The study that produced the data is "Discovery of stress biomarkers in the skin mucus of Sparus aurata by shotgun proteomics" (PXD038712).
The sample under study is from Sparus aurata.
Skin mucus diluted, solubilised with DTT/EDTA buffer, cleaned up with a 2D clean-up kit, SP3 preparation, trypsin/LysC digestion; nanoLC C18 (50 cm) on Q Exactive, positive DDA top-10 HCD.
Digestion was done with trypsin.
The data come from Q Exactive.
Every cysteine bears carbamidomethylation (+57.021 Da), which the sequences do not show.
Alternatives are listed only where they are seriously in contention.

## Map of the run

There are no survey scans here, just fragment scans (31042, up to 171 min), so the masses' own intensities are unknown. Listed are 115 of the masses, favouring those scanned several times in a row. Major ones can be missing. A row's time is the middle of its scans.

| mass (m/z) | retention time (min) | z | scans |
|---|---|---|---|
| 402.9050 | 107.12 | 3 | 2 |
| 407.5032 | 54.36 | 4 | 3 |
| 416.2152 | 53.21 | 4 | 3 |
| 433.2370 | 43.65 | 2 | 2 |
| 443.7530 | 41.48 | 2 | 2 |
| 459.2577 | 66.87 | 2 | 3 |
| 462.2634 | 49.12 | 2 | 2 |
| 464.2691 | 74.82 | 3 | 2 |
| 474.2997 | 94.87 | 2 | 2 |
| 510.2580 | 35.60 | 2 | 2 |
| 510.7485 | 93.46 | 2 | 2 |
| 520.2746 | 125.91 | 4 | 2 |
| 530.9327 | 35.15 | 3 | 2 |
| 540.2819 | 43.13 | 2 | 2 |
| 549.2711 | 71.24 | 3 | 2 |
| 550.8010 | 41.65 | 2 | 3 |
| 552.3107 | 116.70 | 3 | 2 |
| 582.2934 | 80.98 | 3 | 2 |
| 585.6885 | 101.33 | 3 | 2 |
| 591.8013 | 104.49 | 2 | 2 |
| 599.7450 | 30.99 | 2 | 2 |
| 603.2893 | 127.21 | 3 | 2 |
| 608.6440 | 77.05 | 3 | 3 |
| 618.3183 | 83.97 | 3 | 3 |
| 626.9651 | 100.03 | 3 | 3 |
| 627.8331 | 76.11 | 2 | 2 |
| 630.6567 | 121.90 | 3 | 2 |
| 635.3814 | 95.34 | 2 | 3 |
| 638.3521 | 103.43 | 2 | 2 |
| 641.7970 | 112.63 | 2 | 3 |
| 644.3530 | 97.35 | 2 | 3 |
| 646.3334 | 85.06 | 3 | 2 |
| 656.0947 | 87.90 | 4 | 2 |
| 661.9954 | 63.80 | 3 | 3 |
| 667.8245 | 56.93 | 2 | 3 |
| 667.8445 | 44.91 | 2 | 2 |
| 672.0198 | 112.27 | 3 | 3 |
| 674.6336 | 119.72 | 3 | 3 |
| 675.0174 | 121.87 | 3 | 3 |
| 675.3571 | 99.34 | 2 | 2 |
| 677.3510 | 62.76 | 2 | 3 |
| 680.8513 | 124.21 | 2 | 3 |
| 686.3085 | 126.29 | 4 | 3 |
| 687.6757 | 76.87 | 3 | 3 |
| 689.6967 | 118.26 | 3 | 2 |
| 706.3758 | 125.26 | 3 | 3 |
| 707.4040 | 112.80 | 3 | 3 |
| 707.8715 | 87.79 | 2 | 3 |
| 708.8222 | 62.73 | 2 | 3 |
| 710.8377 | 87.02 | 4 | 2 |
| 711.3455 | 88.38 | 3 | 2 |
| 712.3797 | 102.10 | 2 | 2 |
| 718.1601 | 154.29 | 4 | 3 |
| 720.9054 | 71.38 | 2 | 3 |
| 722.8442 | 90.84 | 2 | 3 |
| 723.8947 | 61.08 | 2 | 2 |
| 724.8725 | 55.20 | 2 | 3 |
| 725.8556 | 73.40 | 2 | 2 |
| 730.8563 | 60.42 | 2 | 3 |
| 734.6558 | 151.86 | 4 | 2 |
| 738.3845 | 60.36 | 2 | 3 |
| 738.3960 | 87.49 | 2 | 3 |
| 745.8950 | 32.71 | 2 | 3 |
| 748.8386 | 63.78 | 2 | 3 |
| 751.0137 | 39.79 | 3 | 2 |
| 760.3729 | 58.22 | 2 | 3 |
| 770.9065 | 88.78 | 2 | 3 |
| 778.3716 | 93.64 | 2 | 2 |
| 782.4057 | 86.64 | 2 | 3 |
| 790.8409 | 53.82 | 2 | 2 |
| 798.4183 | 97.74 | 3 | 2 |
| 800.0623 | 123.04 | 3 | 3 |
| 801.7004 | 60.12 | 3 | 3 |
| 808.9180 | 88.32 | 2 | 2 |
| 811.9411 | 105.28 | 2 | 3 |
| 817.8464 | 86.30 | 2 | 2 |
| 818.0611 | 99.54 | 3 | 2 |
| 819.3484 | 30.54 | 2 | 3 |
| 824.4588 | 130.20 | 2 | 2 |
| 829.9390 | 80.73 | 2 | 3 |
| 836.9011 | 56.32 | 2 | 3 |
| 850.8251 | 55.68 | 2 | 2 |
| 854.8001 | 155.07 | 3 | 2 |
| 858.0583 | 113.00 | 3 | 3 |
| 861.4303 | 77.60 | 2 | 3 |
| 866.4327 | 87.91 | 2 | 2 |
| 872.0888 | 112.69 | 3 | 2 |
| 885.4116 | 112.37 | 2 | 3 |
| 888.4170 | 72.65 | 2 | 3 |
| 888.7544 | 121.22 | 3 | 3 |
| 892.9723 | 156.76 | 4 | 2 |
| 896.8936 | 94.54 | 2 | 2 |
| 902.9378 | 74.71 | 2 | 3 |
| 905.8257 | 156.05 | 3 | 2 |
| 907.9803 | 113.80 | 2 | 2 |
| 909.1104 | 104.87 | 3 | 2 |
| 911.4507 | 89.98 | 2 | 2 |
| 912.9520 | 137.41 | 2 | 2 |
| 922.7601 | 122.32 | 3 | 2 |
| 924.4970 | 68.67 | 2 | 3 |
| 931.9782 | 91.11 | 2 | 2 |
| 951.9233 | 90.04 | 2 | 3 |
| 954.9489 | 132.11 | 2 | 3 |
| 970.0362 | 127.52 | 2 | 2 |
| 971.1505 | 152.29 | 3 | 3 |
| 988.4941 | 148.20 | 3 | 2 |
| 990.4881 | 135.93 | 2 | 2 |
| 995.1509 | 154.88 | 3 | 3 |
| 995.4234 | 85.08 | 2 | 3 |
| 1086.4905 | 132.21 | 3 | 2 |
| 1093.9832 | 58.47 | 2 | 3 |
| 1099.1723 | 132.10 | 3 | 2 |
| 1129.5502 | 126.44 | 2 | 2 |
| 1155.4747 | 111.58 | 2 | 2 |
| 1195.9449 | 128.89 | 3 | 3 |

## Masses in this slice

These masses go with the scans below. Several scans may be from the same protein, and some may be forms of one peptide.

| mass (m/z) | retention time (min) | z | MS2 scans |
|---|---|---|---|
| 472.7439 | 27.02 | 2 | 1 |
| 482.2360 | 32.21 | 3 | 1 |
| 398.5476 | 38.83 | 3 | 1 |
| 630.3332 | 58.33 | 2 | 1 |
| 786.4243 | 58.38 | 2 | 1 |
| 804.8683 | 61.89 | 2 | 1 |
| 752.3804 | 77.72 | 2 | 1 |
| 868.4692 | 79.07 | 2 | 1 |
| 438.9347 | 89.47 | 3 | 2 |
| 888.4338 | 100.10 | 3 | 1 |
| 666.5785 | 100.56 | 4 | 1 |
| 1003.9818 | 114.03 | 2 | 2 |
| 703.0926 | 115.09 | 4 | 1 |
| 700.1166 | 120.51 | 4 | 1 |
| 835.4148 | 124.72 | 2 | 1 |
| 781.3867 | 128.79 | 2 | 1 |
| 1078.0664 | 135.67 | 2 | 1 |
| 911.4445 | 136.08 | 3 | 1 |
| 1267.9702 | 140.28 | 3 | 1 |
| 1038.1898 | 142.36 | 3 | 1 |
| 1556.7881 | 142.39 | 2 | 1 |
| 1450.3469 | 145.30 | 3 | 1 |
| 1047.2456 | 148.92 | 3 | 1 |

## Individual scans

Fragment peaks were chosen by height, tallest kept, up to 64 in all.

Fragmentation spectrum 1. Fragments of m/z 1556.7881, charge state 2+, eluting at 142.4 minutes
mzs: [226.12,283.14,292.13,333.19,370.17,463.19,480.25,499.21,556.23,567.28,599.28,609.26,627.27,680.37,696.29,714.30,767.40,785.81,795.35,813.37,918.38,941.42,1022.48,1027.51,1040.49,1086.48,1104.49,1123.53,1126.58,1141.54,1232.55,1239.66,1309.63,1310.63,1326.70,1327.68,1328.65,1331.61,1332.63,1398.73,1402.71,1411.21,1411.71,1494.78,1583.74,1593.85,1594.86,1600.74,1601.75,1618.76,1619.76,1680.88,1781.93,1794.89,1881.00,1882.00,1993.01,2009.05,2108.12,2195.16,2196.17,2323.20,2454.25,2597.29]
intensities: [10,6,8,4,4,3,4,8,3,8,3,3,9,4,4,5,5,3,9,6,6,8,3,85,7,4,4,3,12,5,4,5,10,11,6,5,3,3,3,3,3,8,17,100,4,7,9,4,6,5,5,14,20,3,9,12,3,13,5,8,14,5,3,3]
Candidate sequences: {"YQPQGSEGASVQVTSVPASLVPYSLSFSAR": "99%"}
Source protein: von Willebrand factor A domain-containing protein 5A-like (LOC115566878, A0A671W736)
Marked peaks:
mz,ion
333.19,y3
480.25,y4
567.28,y5
680.37,y6
767.40,y7
1027.51,y9
1126.58,y10
1239.66,y11
1326.70,y12
1494.78,y14
1593.85,y15
1680.88,y16
1781.93,y17
1881.00,y18
2009.05,y19
2108.12,y20
2195.16,y21
2323.20,y23
1411.21,y28^2
292.13,b2
918.38,b9
1104.49,b11
1232.55,b12
1331.61,b13
1618.76,b16
1402.71,y28-NH3^2
1086.48,b11-H2O
1600.74,b16-H2O
1601.75,b16-NH3
226.12,int(QP)
283.14,int(PQG)
370.17,int(PQGS)
499.21,int(PQGSE)
556.23,int(PQGSEG)
1332.63,b13 13C
1411.71,y28^2 13C
1594.86,y15 13C
1619.76,b16 13C
1882.00,y18 13C
2196.17,y21 13C

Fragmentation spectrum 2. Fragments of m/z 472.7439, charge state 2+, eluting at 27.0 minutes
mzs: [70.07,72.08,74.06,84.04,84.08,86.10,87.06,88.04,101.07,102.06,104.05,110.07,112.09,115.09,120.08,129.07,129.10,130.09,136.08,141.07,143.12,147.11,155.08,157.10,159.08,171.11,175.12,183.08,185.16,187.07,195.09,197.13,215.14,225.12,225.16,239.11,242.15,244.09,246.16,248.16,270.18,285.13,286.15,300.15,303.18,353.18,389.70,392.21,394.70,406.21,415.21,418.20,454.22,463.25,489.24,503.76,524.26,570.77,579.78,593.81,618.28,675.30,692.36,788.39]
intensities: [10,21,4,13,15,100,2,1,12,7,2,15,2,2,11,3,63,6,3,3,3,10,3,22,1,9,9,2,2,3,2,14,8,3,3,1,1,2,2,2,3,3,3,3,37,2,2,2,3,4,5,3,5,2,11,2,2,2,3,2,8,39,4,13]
Candidate sequences: {"GVLGEADQR": "99%"}
Source protein: Alanine--tRNA ligase (AARS, A0A671VHR4)
Marked peaks:
mz,ion
175.12,y1
303.18,y2
418.20,y3
489.24,y4
618.28,y5
675.30,y6
788.39,y7
394.70,y7^2
157.10,b2
270.18,b3
286.15,y2-NH3
129.10,a2
143.12,int(LG-CO)
159.08,int(GE-CO)
171.11,int(LG)
187.07,int(GE)
244.09,int(DQ)
300.15,int(LGE)
72.08,V immonium
84.04,E-H2O immonium
86.10,L/I immonium
88.04,D immonium
101.07,Q immonium
102.06,E immonium
112.09,R-NH3 immonium

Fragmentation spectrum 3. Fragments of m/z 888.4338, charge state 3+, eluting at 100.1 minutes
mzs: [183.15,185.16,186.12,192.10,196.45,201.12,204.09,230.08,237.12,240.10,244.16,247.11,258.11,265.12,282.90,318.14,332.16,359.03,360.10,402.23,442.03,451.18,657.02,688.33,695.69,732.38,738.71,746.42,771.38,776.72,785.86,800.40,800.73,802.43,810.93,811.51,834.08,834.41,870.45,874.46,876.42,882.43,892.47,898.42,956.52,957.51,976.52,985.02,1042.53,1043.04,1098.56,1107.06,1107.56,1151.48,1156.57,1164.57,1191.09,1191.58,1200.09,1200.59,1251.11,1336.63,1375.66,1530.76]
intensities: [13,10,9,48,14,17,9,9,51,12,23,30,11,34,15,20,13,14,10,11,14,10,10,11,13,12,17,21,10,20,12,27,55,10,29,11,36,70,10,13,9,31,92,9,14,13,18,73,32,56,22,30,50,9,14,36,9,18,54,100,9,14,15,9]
Candidate sequences: {"YTADEDGKYEFEQTSATVLALRR": "90%"}
Source protein: Alanine--tRNA ligase (AARS, A0A671VHR4)
Marked peaks:
mz,ion
746.42,y13^2
810.93,y14^2
892.47,y15^2
956.52,y16^2
985.02,y17^2
1042.53,y18^2
1107.06,y19^2
1164.57,y20^2
776.72,y20^3
1200.09,y21^2
800.40,y21^3
834.08,y22^3
265.12,b2
451.18,b4
811.51,y7-NH3
802.43,y14-NH3^2
976.52,y17-NH3^2
1191.09,y21-H2O^2
1191.58,y21-NH3^2
247.11,b2-H2O
318.14,b3-H2O
237.12,a2
882.43,precursor-H2O^3
186.12,int(GK)
201.12,int(TV)
240.10,int(EQ-H2O)
258.11,int(EQ)
360.10,int(DED)
800.73,y21^3 13C
834.41,y22^3 13C
1043.04,y18^2 13C
1107.56,y19^2 13C
1200.59,y21^2 13C

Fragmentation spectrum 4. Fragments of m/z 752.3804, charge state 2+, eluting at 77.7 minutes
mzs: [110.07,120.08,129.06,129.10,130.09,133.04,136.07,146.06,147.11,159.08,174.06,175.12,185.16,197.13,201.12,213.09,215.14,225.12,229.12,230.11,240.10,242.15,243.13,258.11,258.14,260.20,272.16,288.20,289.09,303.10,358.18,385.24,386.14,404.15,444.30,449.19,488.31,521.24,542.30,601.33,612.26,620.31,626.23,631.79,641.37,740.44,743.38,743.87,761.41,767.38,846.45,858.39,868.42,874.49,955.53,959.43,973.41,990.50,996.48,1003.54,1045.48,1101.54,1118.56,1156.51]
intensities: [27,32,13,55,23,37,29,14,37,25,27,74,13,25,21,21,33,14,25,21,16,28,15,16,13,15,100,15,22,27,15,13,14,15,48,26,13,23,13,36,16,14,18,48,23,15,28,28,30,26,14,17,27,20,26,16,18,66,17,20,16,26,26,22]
Candidate sequences: {"(+42.01)-METQSQVVDRLR": "99%"}
Source protein: Aldehyde dehydrogenase (ALDH3B2, A0A671U6F0)
Marked peaks:
mz,ion
175.12,y1
288.20,y2
444.30,y3
601.33,y10^2
174.06,b1
303.10,b2
404.15,b3
542.30,y4-NH3
641.37,y5-NH3
740.44,y6-NH3
955.53,y8-NH3
386.14,b3-H2O
146.06,a1
743.38,precursor-H2O^2
743.87,precursor-H2O^2 13C

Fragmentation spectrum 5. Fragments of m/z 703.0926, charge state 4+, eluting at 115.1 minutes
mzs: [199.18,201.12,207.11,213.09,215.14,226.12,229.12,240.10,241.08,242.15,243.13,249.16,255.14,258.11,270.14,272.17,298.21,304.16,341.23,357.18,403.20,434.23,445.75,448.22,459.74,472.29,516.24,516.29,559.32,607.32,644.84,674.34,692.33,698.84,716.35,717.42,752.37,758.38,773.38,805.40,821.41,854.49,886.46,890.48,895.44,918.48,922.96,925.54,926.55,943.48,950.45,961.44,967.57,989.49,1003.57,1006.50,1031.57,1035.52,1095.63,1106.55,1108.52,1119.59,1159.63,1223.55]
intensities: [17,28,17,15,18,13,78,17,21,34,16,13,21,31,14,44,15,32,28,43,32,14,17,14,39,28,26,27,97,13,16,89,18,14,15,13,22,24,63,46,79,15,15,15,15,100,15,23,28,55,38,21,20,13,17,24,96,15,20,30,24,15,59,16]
Candidate sequences: {"KGDVLNMHYTGKLEDGTEFDSSIPR": "90%"}
Source protein: peptidylprolyl isomerase (FKBP2, A0A671YQ54)
Marked peaks:
mz,ion
272.17,y2
472.29,y4
559.32,y5
674.34,y6
821.41,y7
950.45,y8
1108.52,y10
1223.55,y11
758.38,b7
895.44,b8
448.22,b8^2
255.14,y2-NH3
698.84,precursor-NH3^4

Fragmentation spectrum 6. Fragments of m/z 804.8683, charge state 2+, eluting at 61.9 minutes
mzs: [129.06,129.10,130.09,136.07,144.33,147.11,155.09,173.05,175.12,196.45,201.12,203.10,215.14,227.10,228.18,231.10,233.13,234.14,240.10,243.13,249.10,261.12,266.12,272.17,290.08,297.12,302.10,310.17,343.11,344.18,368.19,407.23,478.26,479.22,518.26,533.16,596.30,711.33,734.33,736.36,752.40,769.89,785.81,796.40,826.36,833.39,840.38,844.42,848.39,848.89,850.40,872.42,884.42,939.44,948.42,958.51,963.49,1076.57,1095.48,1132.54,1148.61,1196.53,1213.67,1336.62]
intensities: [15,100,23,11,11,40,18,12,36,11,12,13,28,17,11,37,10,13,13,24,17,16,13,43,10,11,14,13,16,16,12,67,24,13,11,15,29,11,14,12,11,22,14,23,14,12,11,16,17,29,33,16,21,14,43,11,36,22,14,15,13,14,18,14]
Candidate sequences: {"GDECALLNNSQPYK": "99%"}
Source protein: Plectin (pleca, A0A671YRC3)
Marked peaks:
mz,ion
147.11,y1
310.17,y2
407.23,y3
736.36,y6
850.40,y7
963.49,y8
1076.57,y9
173.05,b2
302.10,b3
533.16,b5
129.10,y1-H2O
130.09,y1-NH3
518.26,y4-NH3
136.07,Y immonium

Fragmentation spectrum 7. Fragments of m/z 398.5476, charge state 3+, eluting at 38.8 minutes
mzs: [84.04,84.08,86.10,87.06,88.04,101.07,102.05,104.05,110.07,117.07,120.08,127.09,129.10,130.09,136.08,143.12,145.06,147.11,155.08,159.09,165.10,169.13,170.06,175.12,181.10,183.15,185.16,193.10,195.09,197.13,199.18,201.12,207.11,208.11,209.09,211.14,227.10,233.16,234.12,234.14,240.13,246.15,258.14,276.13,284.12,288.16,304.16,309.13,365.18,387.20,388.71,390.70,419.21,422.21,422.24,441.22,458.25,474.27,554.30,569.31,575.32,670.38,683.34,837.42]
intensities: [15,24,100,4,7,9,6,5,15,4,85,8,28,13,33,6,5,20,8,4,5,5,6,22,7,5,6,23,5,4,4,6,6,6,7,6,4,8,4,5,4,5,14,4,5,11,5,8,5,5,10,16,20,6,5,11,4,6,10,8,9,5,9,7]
Candidate sequences: {"SGLVGPELHER": "99%"}
Source protein: Plectin (pleca, A0A671YRC3)
Marked peaks:
mz,ion
175.12,y1
304.16,y2
441.22,y3
554.30,y4
683.34,y5
390.70,y6^2
837.42,y7
419.21,y7^2
145.06,b2
258.14,b3
240.13,b3-H2O
117.07,a2
284.12,int(GPE)
84.04,E-H2O immonium
86.10,L/I immonium
102.05,E immonium
110.07,H immonium

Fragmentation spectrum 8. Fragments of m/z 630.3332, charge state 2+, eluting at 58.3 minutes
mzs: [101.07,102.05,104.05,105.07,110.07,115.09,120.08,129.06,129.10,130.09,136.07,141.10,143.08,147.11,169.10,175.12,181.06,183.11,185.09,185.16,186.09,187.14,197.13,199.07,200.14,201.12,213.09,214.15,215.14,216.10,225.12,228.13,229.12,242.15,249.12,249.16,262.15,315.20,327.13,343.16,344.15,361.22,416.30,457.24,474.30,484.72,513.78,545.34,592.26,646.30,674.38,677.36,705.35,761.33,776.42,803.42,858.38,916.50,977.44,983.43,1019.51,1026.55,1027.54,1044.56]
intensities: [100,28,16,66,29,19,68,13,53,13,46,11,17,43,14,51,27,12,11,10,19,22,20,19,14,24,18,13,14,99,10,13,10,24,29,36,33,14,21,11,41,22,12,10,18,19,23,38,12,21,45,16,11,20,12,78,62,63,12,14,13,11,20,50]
Candidate sequences: {"SQQLEEALVSR": "99%"}
Source protein: Plectin (pleca, A0A671YRC3)
Marked peaks:
mz,ion
175.12,y1
262.15,y2
361.22,y3
474.30,y4
545.34,y5
674.38,y6
803.42,y7
916.50,y8
1044.56,y9
216.10,b2
344.15,b3
457.24,b4
1026.55,y9-H2O
1027.54,y9-NH3
513.78,y9-H2O^2
199.07,b2-NH3
327.13,b3-NH3
101.07,Q immonium
102.05,E immonium

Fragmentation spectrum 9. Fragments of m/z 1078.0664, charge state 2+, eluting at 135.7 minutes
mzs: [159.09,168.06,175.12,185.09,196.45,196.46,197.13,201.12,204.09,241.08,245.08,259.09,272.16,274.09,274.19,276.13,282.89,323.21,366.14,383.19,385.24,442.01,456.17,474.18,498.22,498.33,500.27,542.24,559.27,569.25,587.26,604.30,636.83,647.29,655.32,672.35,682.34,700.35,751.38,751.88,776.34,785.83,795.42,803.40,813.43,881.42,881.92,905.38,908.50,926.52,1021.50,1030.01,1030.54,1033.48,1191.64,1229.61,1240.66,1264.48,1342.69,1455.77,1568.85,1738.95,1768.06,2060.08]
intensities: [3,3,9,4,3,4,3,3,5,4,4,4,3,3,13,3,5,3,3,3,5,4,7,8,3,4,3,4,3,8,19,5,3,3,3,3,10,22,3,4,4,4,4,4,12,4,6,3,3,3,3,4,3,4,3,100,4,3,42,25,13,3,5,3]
Candidate sequences: {"DAETGLLILPVTEQAAQTER": "98%"}
Source protein: Plectin (pleca, A0A671YRC3)
Marked peaks:
mz,ion
175.12,y1
604.30,y5
803.40,y7
1033.48,y9
1229.61,y11
1342.69,y12
1455.77,y13
1568.85,y14
1738.95,y16
474.18,b5
587.26,b6
700.35,b7
813.43,b8
926.52,b9
456.17,b5-H2O
569.25,b6-H2O
682.34,b7-H2O
795.42,b8-H2O
908.50,b9-H2O
559.27,a6
672.35,a7
197.13,int(PV)
201.12,int(VT)
272.16,int(TGL)
385.24,int(TGLL)

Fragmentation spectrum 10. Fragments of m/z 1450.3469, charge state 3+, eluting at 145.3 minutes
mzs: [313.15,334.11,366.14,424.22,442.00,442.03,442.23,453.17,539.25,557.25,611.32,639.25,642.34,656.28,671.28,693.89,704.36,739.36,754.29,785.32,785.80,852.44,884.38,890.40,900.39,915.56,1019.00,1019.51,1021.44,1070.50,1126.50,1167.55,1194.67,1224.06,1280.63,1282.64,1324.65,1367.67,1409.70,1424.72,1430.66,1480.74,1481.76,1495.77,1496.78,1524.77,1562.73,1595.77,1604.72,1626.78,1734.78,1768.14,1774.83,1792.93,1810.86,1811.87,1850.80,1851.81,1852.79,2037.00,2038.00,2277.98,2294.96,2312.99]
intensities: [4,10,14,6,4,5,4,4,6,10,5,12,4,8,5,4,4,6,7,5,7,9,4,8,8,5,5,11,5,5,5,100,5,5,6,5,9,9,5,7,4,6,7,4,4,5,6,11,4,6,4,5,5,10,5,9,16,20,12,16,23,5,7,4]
Candidate sequences: no peptide assigned

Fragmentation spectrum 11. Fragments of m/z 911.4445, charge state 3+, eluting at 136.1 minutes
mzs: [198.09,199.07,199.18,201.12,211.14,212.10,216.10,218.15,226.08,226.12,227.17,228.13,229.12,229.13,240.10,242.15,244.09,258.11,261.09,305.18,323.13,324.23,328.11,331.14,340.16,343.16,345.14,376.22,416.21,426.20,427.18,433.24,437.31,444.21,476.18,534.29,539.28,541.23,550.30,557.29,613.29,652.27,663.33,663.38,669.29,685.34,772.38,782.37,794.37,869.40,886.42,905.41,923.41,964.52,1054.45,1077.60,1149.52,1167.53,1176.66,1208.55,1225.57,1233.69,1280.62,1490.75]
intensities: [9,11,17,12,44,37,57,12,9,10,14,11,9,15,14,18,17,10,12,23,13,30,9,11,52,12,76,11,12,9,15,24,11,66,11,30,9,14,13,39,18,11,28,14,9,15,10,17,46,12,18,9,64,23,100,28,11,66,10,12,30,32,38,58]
Candidate sequences: {"TNEVIQSNPNQP(+15.99)LLIMEMETGASAK isolated at M+1": "90%", "TNEVIQSNP(+15.99)NQPLLIMEMETGASAK isolated at M+1": "10%"}
Source protein: Alanine--tRNA ligase (AARS, A0A671VHR4)
Marked peaks under the best match:
mz,ion
218.15,y2
305.18,y3
376.22,y4
433.24,y5
534.29,y6
663.33,y7
794.37,y8
923.41,y9
1054.45,y10
1167.53,y11
1280.62,y12
216.10,b2
345.14,b3
444.21,b4
557.29,b5
685.34,b6
772.38,b7
886.42,b8
1225.57,b11
201.12,y2-NH3
416.21,y5-NH3
1149.52,y11-H2O
198.09,b2-H2O
199.07,b2-NH3
328.11,b3-NH3
426.20,b4-H2O
427.18,b4-NH3
539.28,b5-H2O
869.40,b8-NH3
1208.55,b11-NH3
199.18,int(LL-CO)
212.10,int(NP)
226.08,int(NE-H2O)
227.17,int(LL)
229.12,int(EV)
242.15,int(IQ)
244.09,int(NE)
261.09,int(ME)
340.16,int(PNQ)
343.16,int(NEV)

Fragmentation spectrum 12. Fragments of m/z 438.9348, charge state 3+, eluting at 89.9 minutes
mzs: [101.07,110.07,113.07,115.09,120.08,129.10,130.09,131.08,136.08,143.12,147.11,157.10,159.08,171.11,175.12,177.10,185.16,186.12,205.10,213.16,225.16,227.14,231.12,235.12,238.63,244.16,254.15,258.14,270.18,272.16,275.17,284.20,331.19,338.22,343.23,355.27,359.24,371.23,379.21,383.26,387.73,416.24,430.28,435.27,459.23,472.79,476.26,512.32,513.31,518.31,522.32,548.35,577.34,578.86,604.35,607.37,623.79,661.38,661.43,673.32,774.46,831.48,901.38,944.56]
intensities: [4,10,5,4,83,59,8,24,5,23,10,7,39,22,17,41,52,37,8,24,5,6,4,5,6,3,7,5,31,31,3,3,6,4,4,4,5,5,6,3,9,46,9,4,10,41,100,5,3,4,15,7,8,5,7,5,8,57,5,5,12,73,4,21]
Candidate sequences: {"IKNTFGIRLPR": "30%", "ASLFLPRVLGNK": "5%", "anything else": "65%"}
Source protein: Ankyrin repeat domain 33Ab (ankrd33ab, A0A671THE8), if the peptide is right
Marked peaks under the best match:
mz,ion
175.12,y1
604.35,b5
661.38,b6
331.19,b6^2
774.46,b7
387.73,b7^2
522.32,b9^2
225.16,b2-NH3
338.22,b3-H2O
513.31,b9-H2O^2
120.08,F immonium

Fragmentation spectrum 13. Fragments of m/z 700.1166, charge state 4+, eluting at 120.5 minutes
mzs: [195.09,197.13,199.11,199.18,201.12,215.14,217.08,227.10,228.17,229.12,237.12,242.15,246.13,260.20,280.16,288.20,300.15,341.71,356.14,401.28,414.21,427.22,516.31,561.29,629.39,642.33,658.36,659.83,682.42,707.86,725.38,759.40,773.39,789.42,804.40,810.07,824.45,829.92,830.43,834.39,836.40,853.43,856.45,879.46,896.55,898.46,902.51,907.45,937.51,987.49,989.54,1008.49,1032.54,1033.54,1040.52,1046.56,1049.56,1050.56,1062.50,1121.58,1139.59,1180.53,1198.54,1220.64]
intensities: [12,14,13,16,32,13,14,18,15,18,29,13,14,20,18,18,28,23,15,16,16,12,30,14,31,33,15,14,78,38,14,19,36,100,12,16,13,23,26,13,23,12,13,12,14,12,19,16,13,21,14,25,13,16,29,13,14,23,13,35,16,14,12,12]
Candidate sequences: {"AAVKPEEVSEVIMGHVLTAGHGQNPAR": "99%"}
Source protein: Acetyl-CoA acetyltransferase 2 (ACAT2, A0A671V261)
Marked peaks:
mz,ion
642.33,y6
836.40,y8
907.45,y9
1008.49,y10
1121.58,y11
561.29,y11^2
1220.64,y12
707.86,y14^2
773.39,y15^2
829.92,y16^2
879.46,y17^2
987.49,y19^2
810.07,y23^3
242.15,b3
725.38,b7
824.45,b8
1040.52,b10
1139.59,b11
830.43,b16-NH3^2
356.14,int(PEE)

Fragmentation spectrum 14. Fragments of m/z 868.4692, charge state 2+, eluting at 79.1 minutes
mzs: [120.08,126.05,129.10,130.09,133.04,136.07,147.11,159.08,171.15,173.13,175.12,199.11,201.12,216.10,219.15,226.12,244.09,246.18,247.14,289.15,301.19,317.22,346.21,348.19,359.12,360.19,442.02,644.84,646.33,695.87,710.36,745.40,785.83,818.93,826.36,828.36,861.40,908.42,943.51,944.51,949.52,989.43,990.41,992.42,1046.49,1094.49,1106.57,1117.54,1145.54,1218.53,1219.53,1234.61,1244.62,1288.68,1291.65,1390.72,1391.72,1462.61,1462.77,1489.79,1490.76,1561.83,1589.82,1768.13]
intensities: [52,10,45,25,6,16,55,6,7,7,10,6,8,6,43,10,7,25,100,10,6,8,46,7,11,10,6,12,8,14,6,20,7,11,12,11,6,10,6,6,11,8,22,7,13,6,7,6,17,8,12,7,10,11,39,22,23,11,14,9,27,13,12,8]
Candidate sequences: {"VFVVGQYRPAGNMAVK": "99%"}
Source protein: Im:7150988 (LOC115581205, A0A671YVP4)
Marked peaks:
mz,ion
147.11,y1
246.18,y2
317.22,y3
943.51,y9
1106.57,y10
1291.65,y12
646.33,y12^2
1390.72,y13
695.87,y13^2
1489.79,y14
745.40,y14^2
818.93,y15^2
247.14,b2
346.21,b3
949.52,b8
1288.68,b12
644.84,b12^2
710.36,b13^2
1490.76,b14
1589.82,b15
129.10,y1-H2O
130.09,y1-NH3
219.15,a2
1462.77,a14
1561.83,a15
226.12,int(PAG)
120.08,F immonium
136.07,Y immonium
944.51,y9 13C
1391.72,y13 13C

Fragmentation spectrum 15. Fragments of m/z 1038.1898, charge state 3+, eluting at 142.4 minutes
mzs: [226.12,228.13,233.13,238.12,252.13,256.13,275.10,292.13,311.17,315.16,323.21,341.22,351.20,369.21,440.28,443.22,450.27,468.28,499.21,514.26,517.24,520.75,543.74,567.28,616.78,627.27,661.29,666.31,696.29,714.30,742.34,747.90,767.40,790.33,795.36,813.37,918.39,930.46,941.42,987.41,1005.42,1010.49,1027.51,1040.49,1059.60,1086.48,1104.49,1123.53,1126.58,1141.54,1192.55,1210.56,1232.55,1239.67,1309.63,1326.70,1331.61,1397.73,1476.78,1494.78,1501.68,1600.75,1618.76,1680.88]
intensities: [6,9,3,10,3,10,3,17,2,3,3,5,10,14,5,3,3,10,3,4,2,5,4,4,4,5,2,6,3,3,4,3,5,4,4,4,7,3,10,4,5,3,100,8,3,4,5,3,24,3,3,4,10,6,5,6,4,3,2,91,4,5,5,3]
Same neutral mass as scan 1, at another charge and at about the same time. Shared peaks include scan 1's y5, y7, y9, y10, y11, y12, y14 and y16.
Candidate sequences: {"YQPQGSEGASVQVTSVPASLVPYSLSFSAR": "99%"}
Source protein: von Willebrand factor A domain-containing protein 5A-like (LOC115566878, A0A671W736)
Marked peaks:
mz,ion
567.28,y5
767.40,y7
930.46,y8
1027.51,y9
514.26,y9^2
1126.58,y10
1239.67,y11
1326.70,y12
1397.73,y13
1494.78,y14
747.90,y14^2
1680.88,y16
292.13,b2
517.24,b4
661.29,b6
790.33,b7
918.39,b9
1005.42,b10
1104.49,b11
1232.55,b12
1331.61,b13
1618.76,b16
1010.49,y9-NH3
1476.78,y14-H2O
275.10,b2-NH3
987.41,b10-H2O
1086.48,b11-H2O
1501.68,b15-H2O
1600.75,b16-H2O
226.12,int(QP)
228.13,int(VQ)
238.12,int(PAS-H2O)
256.13,int(PAS)
315.16,int(SVQ)
369.21,int(PASL)
468.28,int(PASLV)
499.21,int(PQGSE)

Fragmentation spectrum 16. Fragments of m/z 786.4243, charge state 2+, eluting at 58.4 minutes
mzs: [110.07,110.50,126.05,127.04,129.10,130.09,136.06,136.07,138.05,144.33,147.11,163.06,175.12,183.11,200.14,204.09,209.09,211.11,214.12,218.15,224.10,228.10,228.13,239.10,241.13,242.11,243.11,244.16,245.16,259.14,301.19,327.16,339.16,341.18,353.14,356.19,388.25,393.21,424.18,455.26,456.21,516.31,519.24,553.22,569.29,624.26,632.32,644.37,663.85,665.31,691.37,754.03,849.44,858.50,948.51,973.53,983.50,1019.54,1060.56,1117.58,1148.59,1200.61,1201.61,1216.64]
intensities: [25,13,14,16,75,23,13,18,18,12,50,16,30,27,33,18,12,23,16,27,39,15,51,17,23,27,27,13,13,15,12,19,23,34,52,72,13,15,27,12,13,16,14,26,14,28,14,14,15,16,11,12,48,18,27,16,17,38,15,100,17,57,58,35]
Candidate sequences: {"LNQVGSDTLQQAVAK": "99%"}
Source protein: RNA polymerase I subunit E (polr1e, A0A671UFC8)
Marked peaks:
mz,ion
147.11,y1
218.15,y2
388.25,y4
516.31,y5
644.37,y6
858.50,y8
973.53,y9
1060.56,y10
1117.58,y11
1216.64,y12
228.13,b2
356.19,b3
455.26,b4
129.10,y1-H2O
130.09,y1-NH3
663.85,y13-H2O^2
211.11,b2-NH3
339.16,b3-NH3
200.14,a2

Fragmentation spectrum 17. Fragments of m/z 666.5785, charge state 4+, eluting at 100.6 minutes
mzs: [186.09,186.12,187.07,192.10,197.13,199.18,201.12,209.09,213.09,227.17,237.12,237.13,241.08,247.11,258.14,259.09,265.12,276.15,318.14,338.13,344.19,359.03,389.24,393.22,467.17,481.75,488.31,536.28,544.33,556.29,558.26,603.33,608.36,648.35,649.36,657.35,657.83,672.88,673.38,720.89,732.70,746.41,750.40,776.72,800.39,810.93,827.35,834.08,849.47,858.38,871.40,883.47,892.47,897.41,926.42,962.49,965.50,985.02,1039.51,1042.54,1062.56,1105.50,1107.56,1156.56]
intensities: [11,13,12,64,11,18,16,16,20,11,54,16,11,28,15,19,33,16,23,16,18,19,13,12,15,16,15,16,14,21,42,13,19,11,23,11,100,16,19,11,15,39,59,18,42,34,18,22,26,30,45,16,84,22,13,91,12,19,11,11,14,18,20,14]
Same neutral mass as scan 3, in a different charge state and at about the same time. Shared peaks include scan 3's y13^2, y14^2, y15^2, y17^2, y18^2, y20^3, y21^3 and y22^3.
Candidate sequences: {"YTADEDGKYEFEQTSATVLALRR": "99%"}
Source protein: Alanine--tRNA ligase (AARS, A0A671VHR4)
Marked peaks:
mz,ion
544.33,y10^2
608.36,y11^2
672.88,y12^2
746.41,y13^2
810.93,y14^2
892.47,y15^2
985.02,y17^2
1042.54,y18^2
776.72,y20^3
800.39,y21^3
834.08,y22^3
265.12,b2
883.47,y15-H2O^2
247.11,b2-H2O
318.14,b3-H2O
237.12,a2
673.38,y12^2 13C

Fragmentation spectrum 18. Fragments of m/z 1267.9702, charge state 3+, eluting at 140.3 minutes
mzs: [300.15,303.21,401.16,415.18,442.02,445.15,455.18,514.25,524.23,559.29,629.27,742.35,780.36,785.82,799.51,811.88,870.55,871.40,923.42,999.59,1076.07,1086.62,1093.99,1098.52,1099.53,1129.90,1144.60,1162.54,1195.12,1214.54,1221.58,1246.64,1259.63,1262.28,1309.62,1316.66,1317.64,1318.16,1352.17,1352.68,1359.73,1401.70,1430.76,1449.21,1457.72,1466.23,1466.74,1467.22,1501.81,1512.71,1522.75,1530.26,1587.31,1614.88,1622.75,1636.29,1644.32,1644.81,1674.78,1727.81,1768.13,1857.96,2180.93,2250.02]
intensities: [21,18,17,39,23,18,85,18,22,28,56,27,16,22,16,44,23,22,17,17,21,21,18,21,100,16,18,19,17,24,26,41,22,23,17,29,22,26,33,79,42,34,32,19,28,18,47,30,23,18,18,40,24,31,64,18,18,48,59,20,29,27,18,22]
Candidate sequences: unidentified

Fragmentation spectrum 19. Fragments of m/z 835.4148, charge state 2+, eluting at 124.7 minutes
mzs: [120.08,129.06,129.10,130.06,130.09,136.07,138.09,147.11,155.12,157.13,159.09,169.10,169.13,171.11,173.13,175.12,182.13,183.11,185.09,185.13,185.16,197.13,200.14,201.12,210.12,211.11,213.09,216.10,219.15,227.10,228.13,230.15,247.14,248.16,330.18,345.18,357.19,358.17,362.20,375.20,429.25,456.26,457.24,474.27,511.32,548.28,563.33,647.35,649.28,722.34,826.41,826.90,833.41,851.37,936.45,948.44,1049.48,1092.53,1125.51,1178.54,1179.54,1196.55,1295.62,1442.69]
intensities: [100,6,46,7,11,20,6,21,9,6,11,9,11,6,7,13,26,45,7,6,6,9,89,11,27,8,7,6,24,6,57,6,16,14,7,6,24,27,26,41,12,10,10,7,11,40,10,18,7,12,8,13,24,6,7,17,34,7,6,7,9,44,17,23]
Candidate sequences: {"QVFVFTDGEVWNTK": "99%"}
Source protein: a variant or close relative of von Willebrand factor A domain-containing protein 5A-like (LOC115566878, A0A671W736)
Marked peaks:
mz,ion
147.11,y1
248.16,y2
362.20,y3
548.28,y4
647.35,y5
833.41,y7
948.44,y8
1049.48,y9
1196.55,y10
1295.62,y11
1442.69,y12
228.13,b2
375.20,b3
474.27,b4
129.10,y1-H2O
130.09,y1-NH3
230.15,y2-H2O
345.18,y3-NH3
1178.54,y10-H2O
210.12,b2-H2O
211.11,b2-NH3
357.19,b3-H2O
358.17,b3-NH3
456.26,b4-H2O
457.24,b4-NH3
200.14,a2
826.41,precursor-H2O^2
826.90,precursor-NH3^2
216.10,int(NT)
219.15,int(VF-CO)
247.14,int(VF)
120.08,F immonium
159.09,W immonium
1179.54,y10-H2O 13C

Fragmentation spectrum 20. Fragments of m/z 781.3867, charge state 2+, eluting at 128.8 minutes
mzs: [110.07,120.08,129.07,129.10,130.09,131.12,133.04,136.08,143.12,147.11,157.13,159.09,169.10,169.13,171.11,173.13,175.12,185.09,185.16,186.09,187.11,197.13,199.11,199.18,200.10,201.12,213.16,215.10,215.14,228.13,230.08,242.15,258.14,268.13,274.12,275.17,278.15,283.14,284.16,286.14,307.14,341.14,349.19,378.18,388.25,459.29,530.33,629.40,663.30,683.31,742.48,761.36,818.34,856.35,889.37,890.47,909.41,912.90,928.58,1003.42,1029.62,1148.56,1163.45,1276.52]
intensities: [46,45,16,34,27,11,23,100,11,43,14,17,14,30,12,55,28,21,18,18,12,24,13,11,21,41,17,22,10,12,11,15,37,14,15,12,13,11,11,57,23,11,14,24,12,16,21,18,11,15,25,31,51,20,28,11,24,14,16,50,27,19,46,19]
Candidate sequences: {"VDAQEEWELLAMK": "90%"}
Source protein: von Willebrand factor A domain-containing protein 5A-like (LOC115566878, A0A671W736)
Marked peaks:
mz,ion
147.11,y1
278.15,y2
349.19,y3
890.47,y7
1148.56,y9
215.10,b2
286.14,b3
129.10,y1-H2O
130.09,y1-NH3
268.13,b3-H2O
187.11,a2
258.14,a3
159.09,W immonium

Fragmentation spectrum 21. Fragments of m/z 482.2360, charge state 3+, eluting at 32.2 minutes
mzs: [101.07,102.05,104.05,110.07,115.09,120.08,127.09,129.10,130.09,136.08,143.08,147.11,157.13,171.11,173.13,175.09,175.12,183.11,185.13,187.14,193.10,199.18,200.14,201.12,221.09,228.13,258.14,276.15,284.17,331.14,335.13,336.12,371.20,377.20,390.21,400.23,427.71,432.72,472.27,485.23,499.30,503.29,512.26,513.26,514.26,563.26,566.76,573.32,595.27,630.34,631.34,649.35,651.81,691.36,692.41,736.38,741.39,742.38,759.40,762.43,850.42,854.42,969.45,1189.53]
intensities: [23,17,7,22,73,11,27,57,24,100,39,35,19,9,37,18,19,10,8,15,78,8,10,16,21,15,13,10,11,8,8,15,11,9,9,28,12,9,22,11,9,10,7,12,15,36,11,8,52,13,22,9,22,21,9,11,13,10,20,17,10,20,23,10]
Candidate sequences: {"AALGYDYKGETEK": "99%"}
Source protein: Hematopoietic cell-specific Lyn substrate 1 (hcls1, A0A671W328)
Marked peaks:
mz,ion
147.11,y1
276.15,y2
377.20,y3
563.26,y5
691.36,y6
854.42,y7
427.71,y7^2
969.45,y8
485.23,y8^2
566.76,y9^2
1189.53,y10
595.27,y10^2
651.81,y11^2
143.08,b2
129.10,y1-H2O
130.09,y1-NH3
258.14,y2-H2O
115.09,a2
157.13,int(AL-CO)
171.11,int(LG)
185.13,int(AL)
193.10,int(GY-CO)
221.09,int(GY)
336.12,int(GYD)
102.05,E immonium
136.08,Y immonium

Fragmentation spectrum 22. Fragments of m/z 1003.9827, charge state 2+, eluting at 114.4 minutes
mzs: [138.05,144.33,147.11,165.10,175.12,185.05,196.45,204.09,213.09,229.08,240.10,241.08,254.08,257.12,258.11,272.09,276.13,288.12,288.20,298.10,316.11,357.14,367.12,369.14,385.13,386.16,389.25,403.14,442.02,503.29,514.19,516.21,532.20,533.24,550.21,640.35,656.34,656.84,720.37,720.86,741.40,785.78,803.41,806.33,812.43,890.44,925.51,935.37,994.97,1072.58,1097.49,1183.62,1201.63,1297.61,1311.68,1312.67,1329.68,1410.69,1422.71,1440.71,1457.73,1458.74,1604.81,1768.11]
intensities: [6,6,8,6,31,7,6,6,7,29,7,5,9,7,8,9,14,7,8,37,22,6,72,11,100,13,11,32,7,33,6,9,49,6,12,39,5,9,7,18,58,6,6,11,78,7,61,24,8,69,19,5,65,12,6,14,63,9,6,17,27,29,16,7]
Candidate sequences: {"(+42.01)-ADSSFQQEFLATHNTLR": "99%"}
Source protein: Im:7150988 (LOC115581205, A0A671YVP4)
Marked peaks:
mz,ion
175.12,y1
288.20,y2
389.25,y3
503.29,y4
640.35,y5
741.40,y6
812.43,y7
925.51,y8
1072.58,y9
1201.63,y10
1329.68,y11
1457.73,y12
1604.81,y13
229.08,b2
316.11,b3
403.14,b4
550.21,b5
806.33,b7
935.37,b8
1183.62,y10-H2O
1311.68,y11-H2O
1312.67,y11-NH3
656.34,y11-H2O^2
656.84,y11-NH3^2
1440.71,y12-NH3
720.37,y12-H2O^2
720.86,y12-NH3^2
298.10,b3-H2O
385.13,b4-H2O
532.20,b5-H2O
288.12,a3
994.97,precursor-H2O^2
240.10,int(QE-H2O)
257.12,int(QQ)
258.11,int(QE)
276.13,int(FQ)
1458.74,y12 13C

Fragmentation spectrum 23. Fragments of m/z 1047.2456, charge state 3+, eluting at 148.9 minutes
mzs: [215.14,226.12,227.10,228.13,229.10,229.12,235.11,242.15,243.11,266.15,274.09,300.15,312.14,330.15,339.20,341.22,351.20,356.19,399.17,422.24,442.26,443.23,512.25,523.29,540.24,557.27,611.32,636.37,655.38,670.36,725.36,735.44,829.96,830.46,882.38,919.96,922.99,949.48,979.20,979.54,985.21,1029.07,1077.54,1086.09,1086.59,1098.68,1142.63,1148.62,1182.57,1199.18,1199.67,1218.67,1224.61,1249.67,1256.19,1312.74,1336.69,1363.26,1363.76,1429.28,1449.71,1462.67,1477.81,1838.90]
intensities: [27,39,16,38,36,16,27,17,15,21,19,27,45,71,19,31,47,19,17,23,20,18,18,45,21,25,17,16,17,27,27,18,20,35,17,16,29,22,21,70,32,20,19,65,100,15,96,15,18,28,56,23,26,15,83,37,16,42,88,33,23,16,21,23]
Candidate sequences: {"VSPMTINLINVLADNGRLPLTGDVITAFGK": "99%"}
Source protein: ATP synthase peripheral stalk subunit OSCP, mitochondrial (ATP5O, A0A0F6MX75)
Marked peaks:
mz,ion
351.20,y3
422.24,y4
523.29,y5
636.37,y6
735.44,y7
1218.67,y12
829.96,y16^2
922.99,y18^2
979.54,y19^2
1029.07,y20^2
1086.09,y21^2
1142.63,y22^2
1199.18,y23^2
1256.19,y24^2
1312.74,y25^2
1363.26,y26^2
985.21,y28^3
266.15,b3-H2O
611.32,b6-H2O
725.36,b7-H2O
300.15,int(LAD)
312.14,int(PMT-H2O)
330.15,int(PMT)
341.22,int(INL)
442.26,int(TINL)
443.23,int(PMTI)
557.27,int(PMTIN)
670.36,int(PMTINL)
830.46,y16^2 13C
1086.59,y21^2 13C
1199.67,y23^2 13C
1363.76,y26^2 13C

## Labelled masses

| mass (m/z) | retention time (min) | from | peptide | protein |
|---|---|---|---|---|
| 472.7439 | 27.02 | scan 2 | GVLGEADQR | AARS |
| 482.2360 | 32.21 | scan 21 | AALGYDYKGETEK | hcls1 |
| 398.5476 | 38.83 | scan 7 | SGLVGPELHER | pleca |
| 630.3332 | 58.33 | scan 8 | SQQLEEALVSR | pleca |
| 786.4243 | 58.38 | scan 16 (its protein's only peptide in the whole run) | LNQVGSDTLQQAVAK | polr1e (rests on one peptide) |
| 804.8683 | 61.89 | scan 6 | GDECALLNNSQPYK | pleca |
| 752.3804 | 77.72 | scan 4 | (+42.01)-METQSQVVDRLR | ALDH3B2 |
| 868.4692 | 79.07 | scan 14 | VFVVGQYRPAGNMAVK | Im:7150988 (A0A671YVP4) |
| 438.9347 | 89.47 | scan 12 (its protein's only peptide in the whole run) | IKNTFGIRLPR (only a guess) | ankrd33ab, if the peptide is right (rests on one peptide) |
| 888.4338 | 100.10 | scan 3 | YTADEDGKYEFEQTSATVLALRR | AARS |
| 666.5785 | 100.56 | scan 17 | YTADEDGKYEFEQTSATVLALRR | AARS |
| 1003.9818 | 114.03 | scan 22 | (+42.01)-ADSSFQQEFLATHNTLR | Im:7150988 (A0A671YVP4) |
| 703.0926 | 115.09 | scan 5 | KGDVLNMHYTGKLEDGTEFDSSIPR | FKBP2 |
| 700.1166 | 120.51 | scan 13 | AAVKPEEVSEVIMGHVLTAGHGQNPAR | ACAT2 |
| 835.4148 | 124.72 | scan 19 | QVFVFTDGEVWNTK | a variant or close relative of von Willebrand factor A domain-containing protein 5A-like (A0A671W736) |
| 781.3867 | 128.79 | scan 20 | VDAQEEWELLAMK | von Willebrand factor A domain-containing protein 5A-like (A0A671W736) |
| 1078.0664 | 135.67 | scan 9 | DAETGLLILPVTEQAAQTER | pleca |
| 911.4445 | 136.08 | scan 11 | TNEVIQSNPNQP(+15.99)LLIMEMETGASAK isolated at M+1 (site uncertain) | AARS |
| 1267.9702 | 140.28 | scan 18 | unknown | - |
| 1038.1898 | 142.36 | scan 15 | YQPQGSEGASVQVTSVPASLVPYSLSFSAR | von Willebrand factor A domain-containing protein 5A-like (A0A671W736) |
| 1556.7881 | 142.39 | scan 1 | YQPQGSEGASVQVTSVPASLVPYSLSFSAR | von Willebrand factor A domain-containing protein 5A-like (A0A671W736) |
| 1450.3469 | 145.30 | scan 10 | unknown | - |
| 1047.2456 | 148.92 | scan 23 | VSPMTINLINVLADNGRLPLTGDVITAFGK | ATP5O |

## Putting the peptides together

- Scans 1, 15, 19 and 20: 3 peptides of von Willebrand factor A domain-containing protein 5A-like (LOC115566878, A0A671W736) or of its close relatives.
- Scans 2, 3, 11 and 17: 3 peptides of Alanine--tRNA ligase (AARS, A0A671VHR4). These scans cover residues 497-519, 625-633 and 853-877 of its 974 residues.
- Scans 6, 7, 8 and 9: 4 peptides of Plectin (pleca, A0A671YRC3). These scans cover residues 1015-1028, 1638-1648, 3076-3095 and 3285-3295 of its 4731 residues.
- Scans 14 and 22: 2 peptides of Im:7150988 (LOC115581205, A0A671YVP4). These scans cover residues 2-18 and 123-138 of its 149 residues.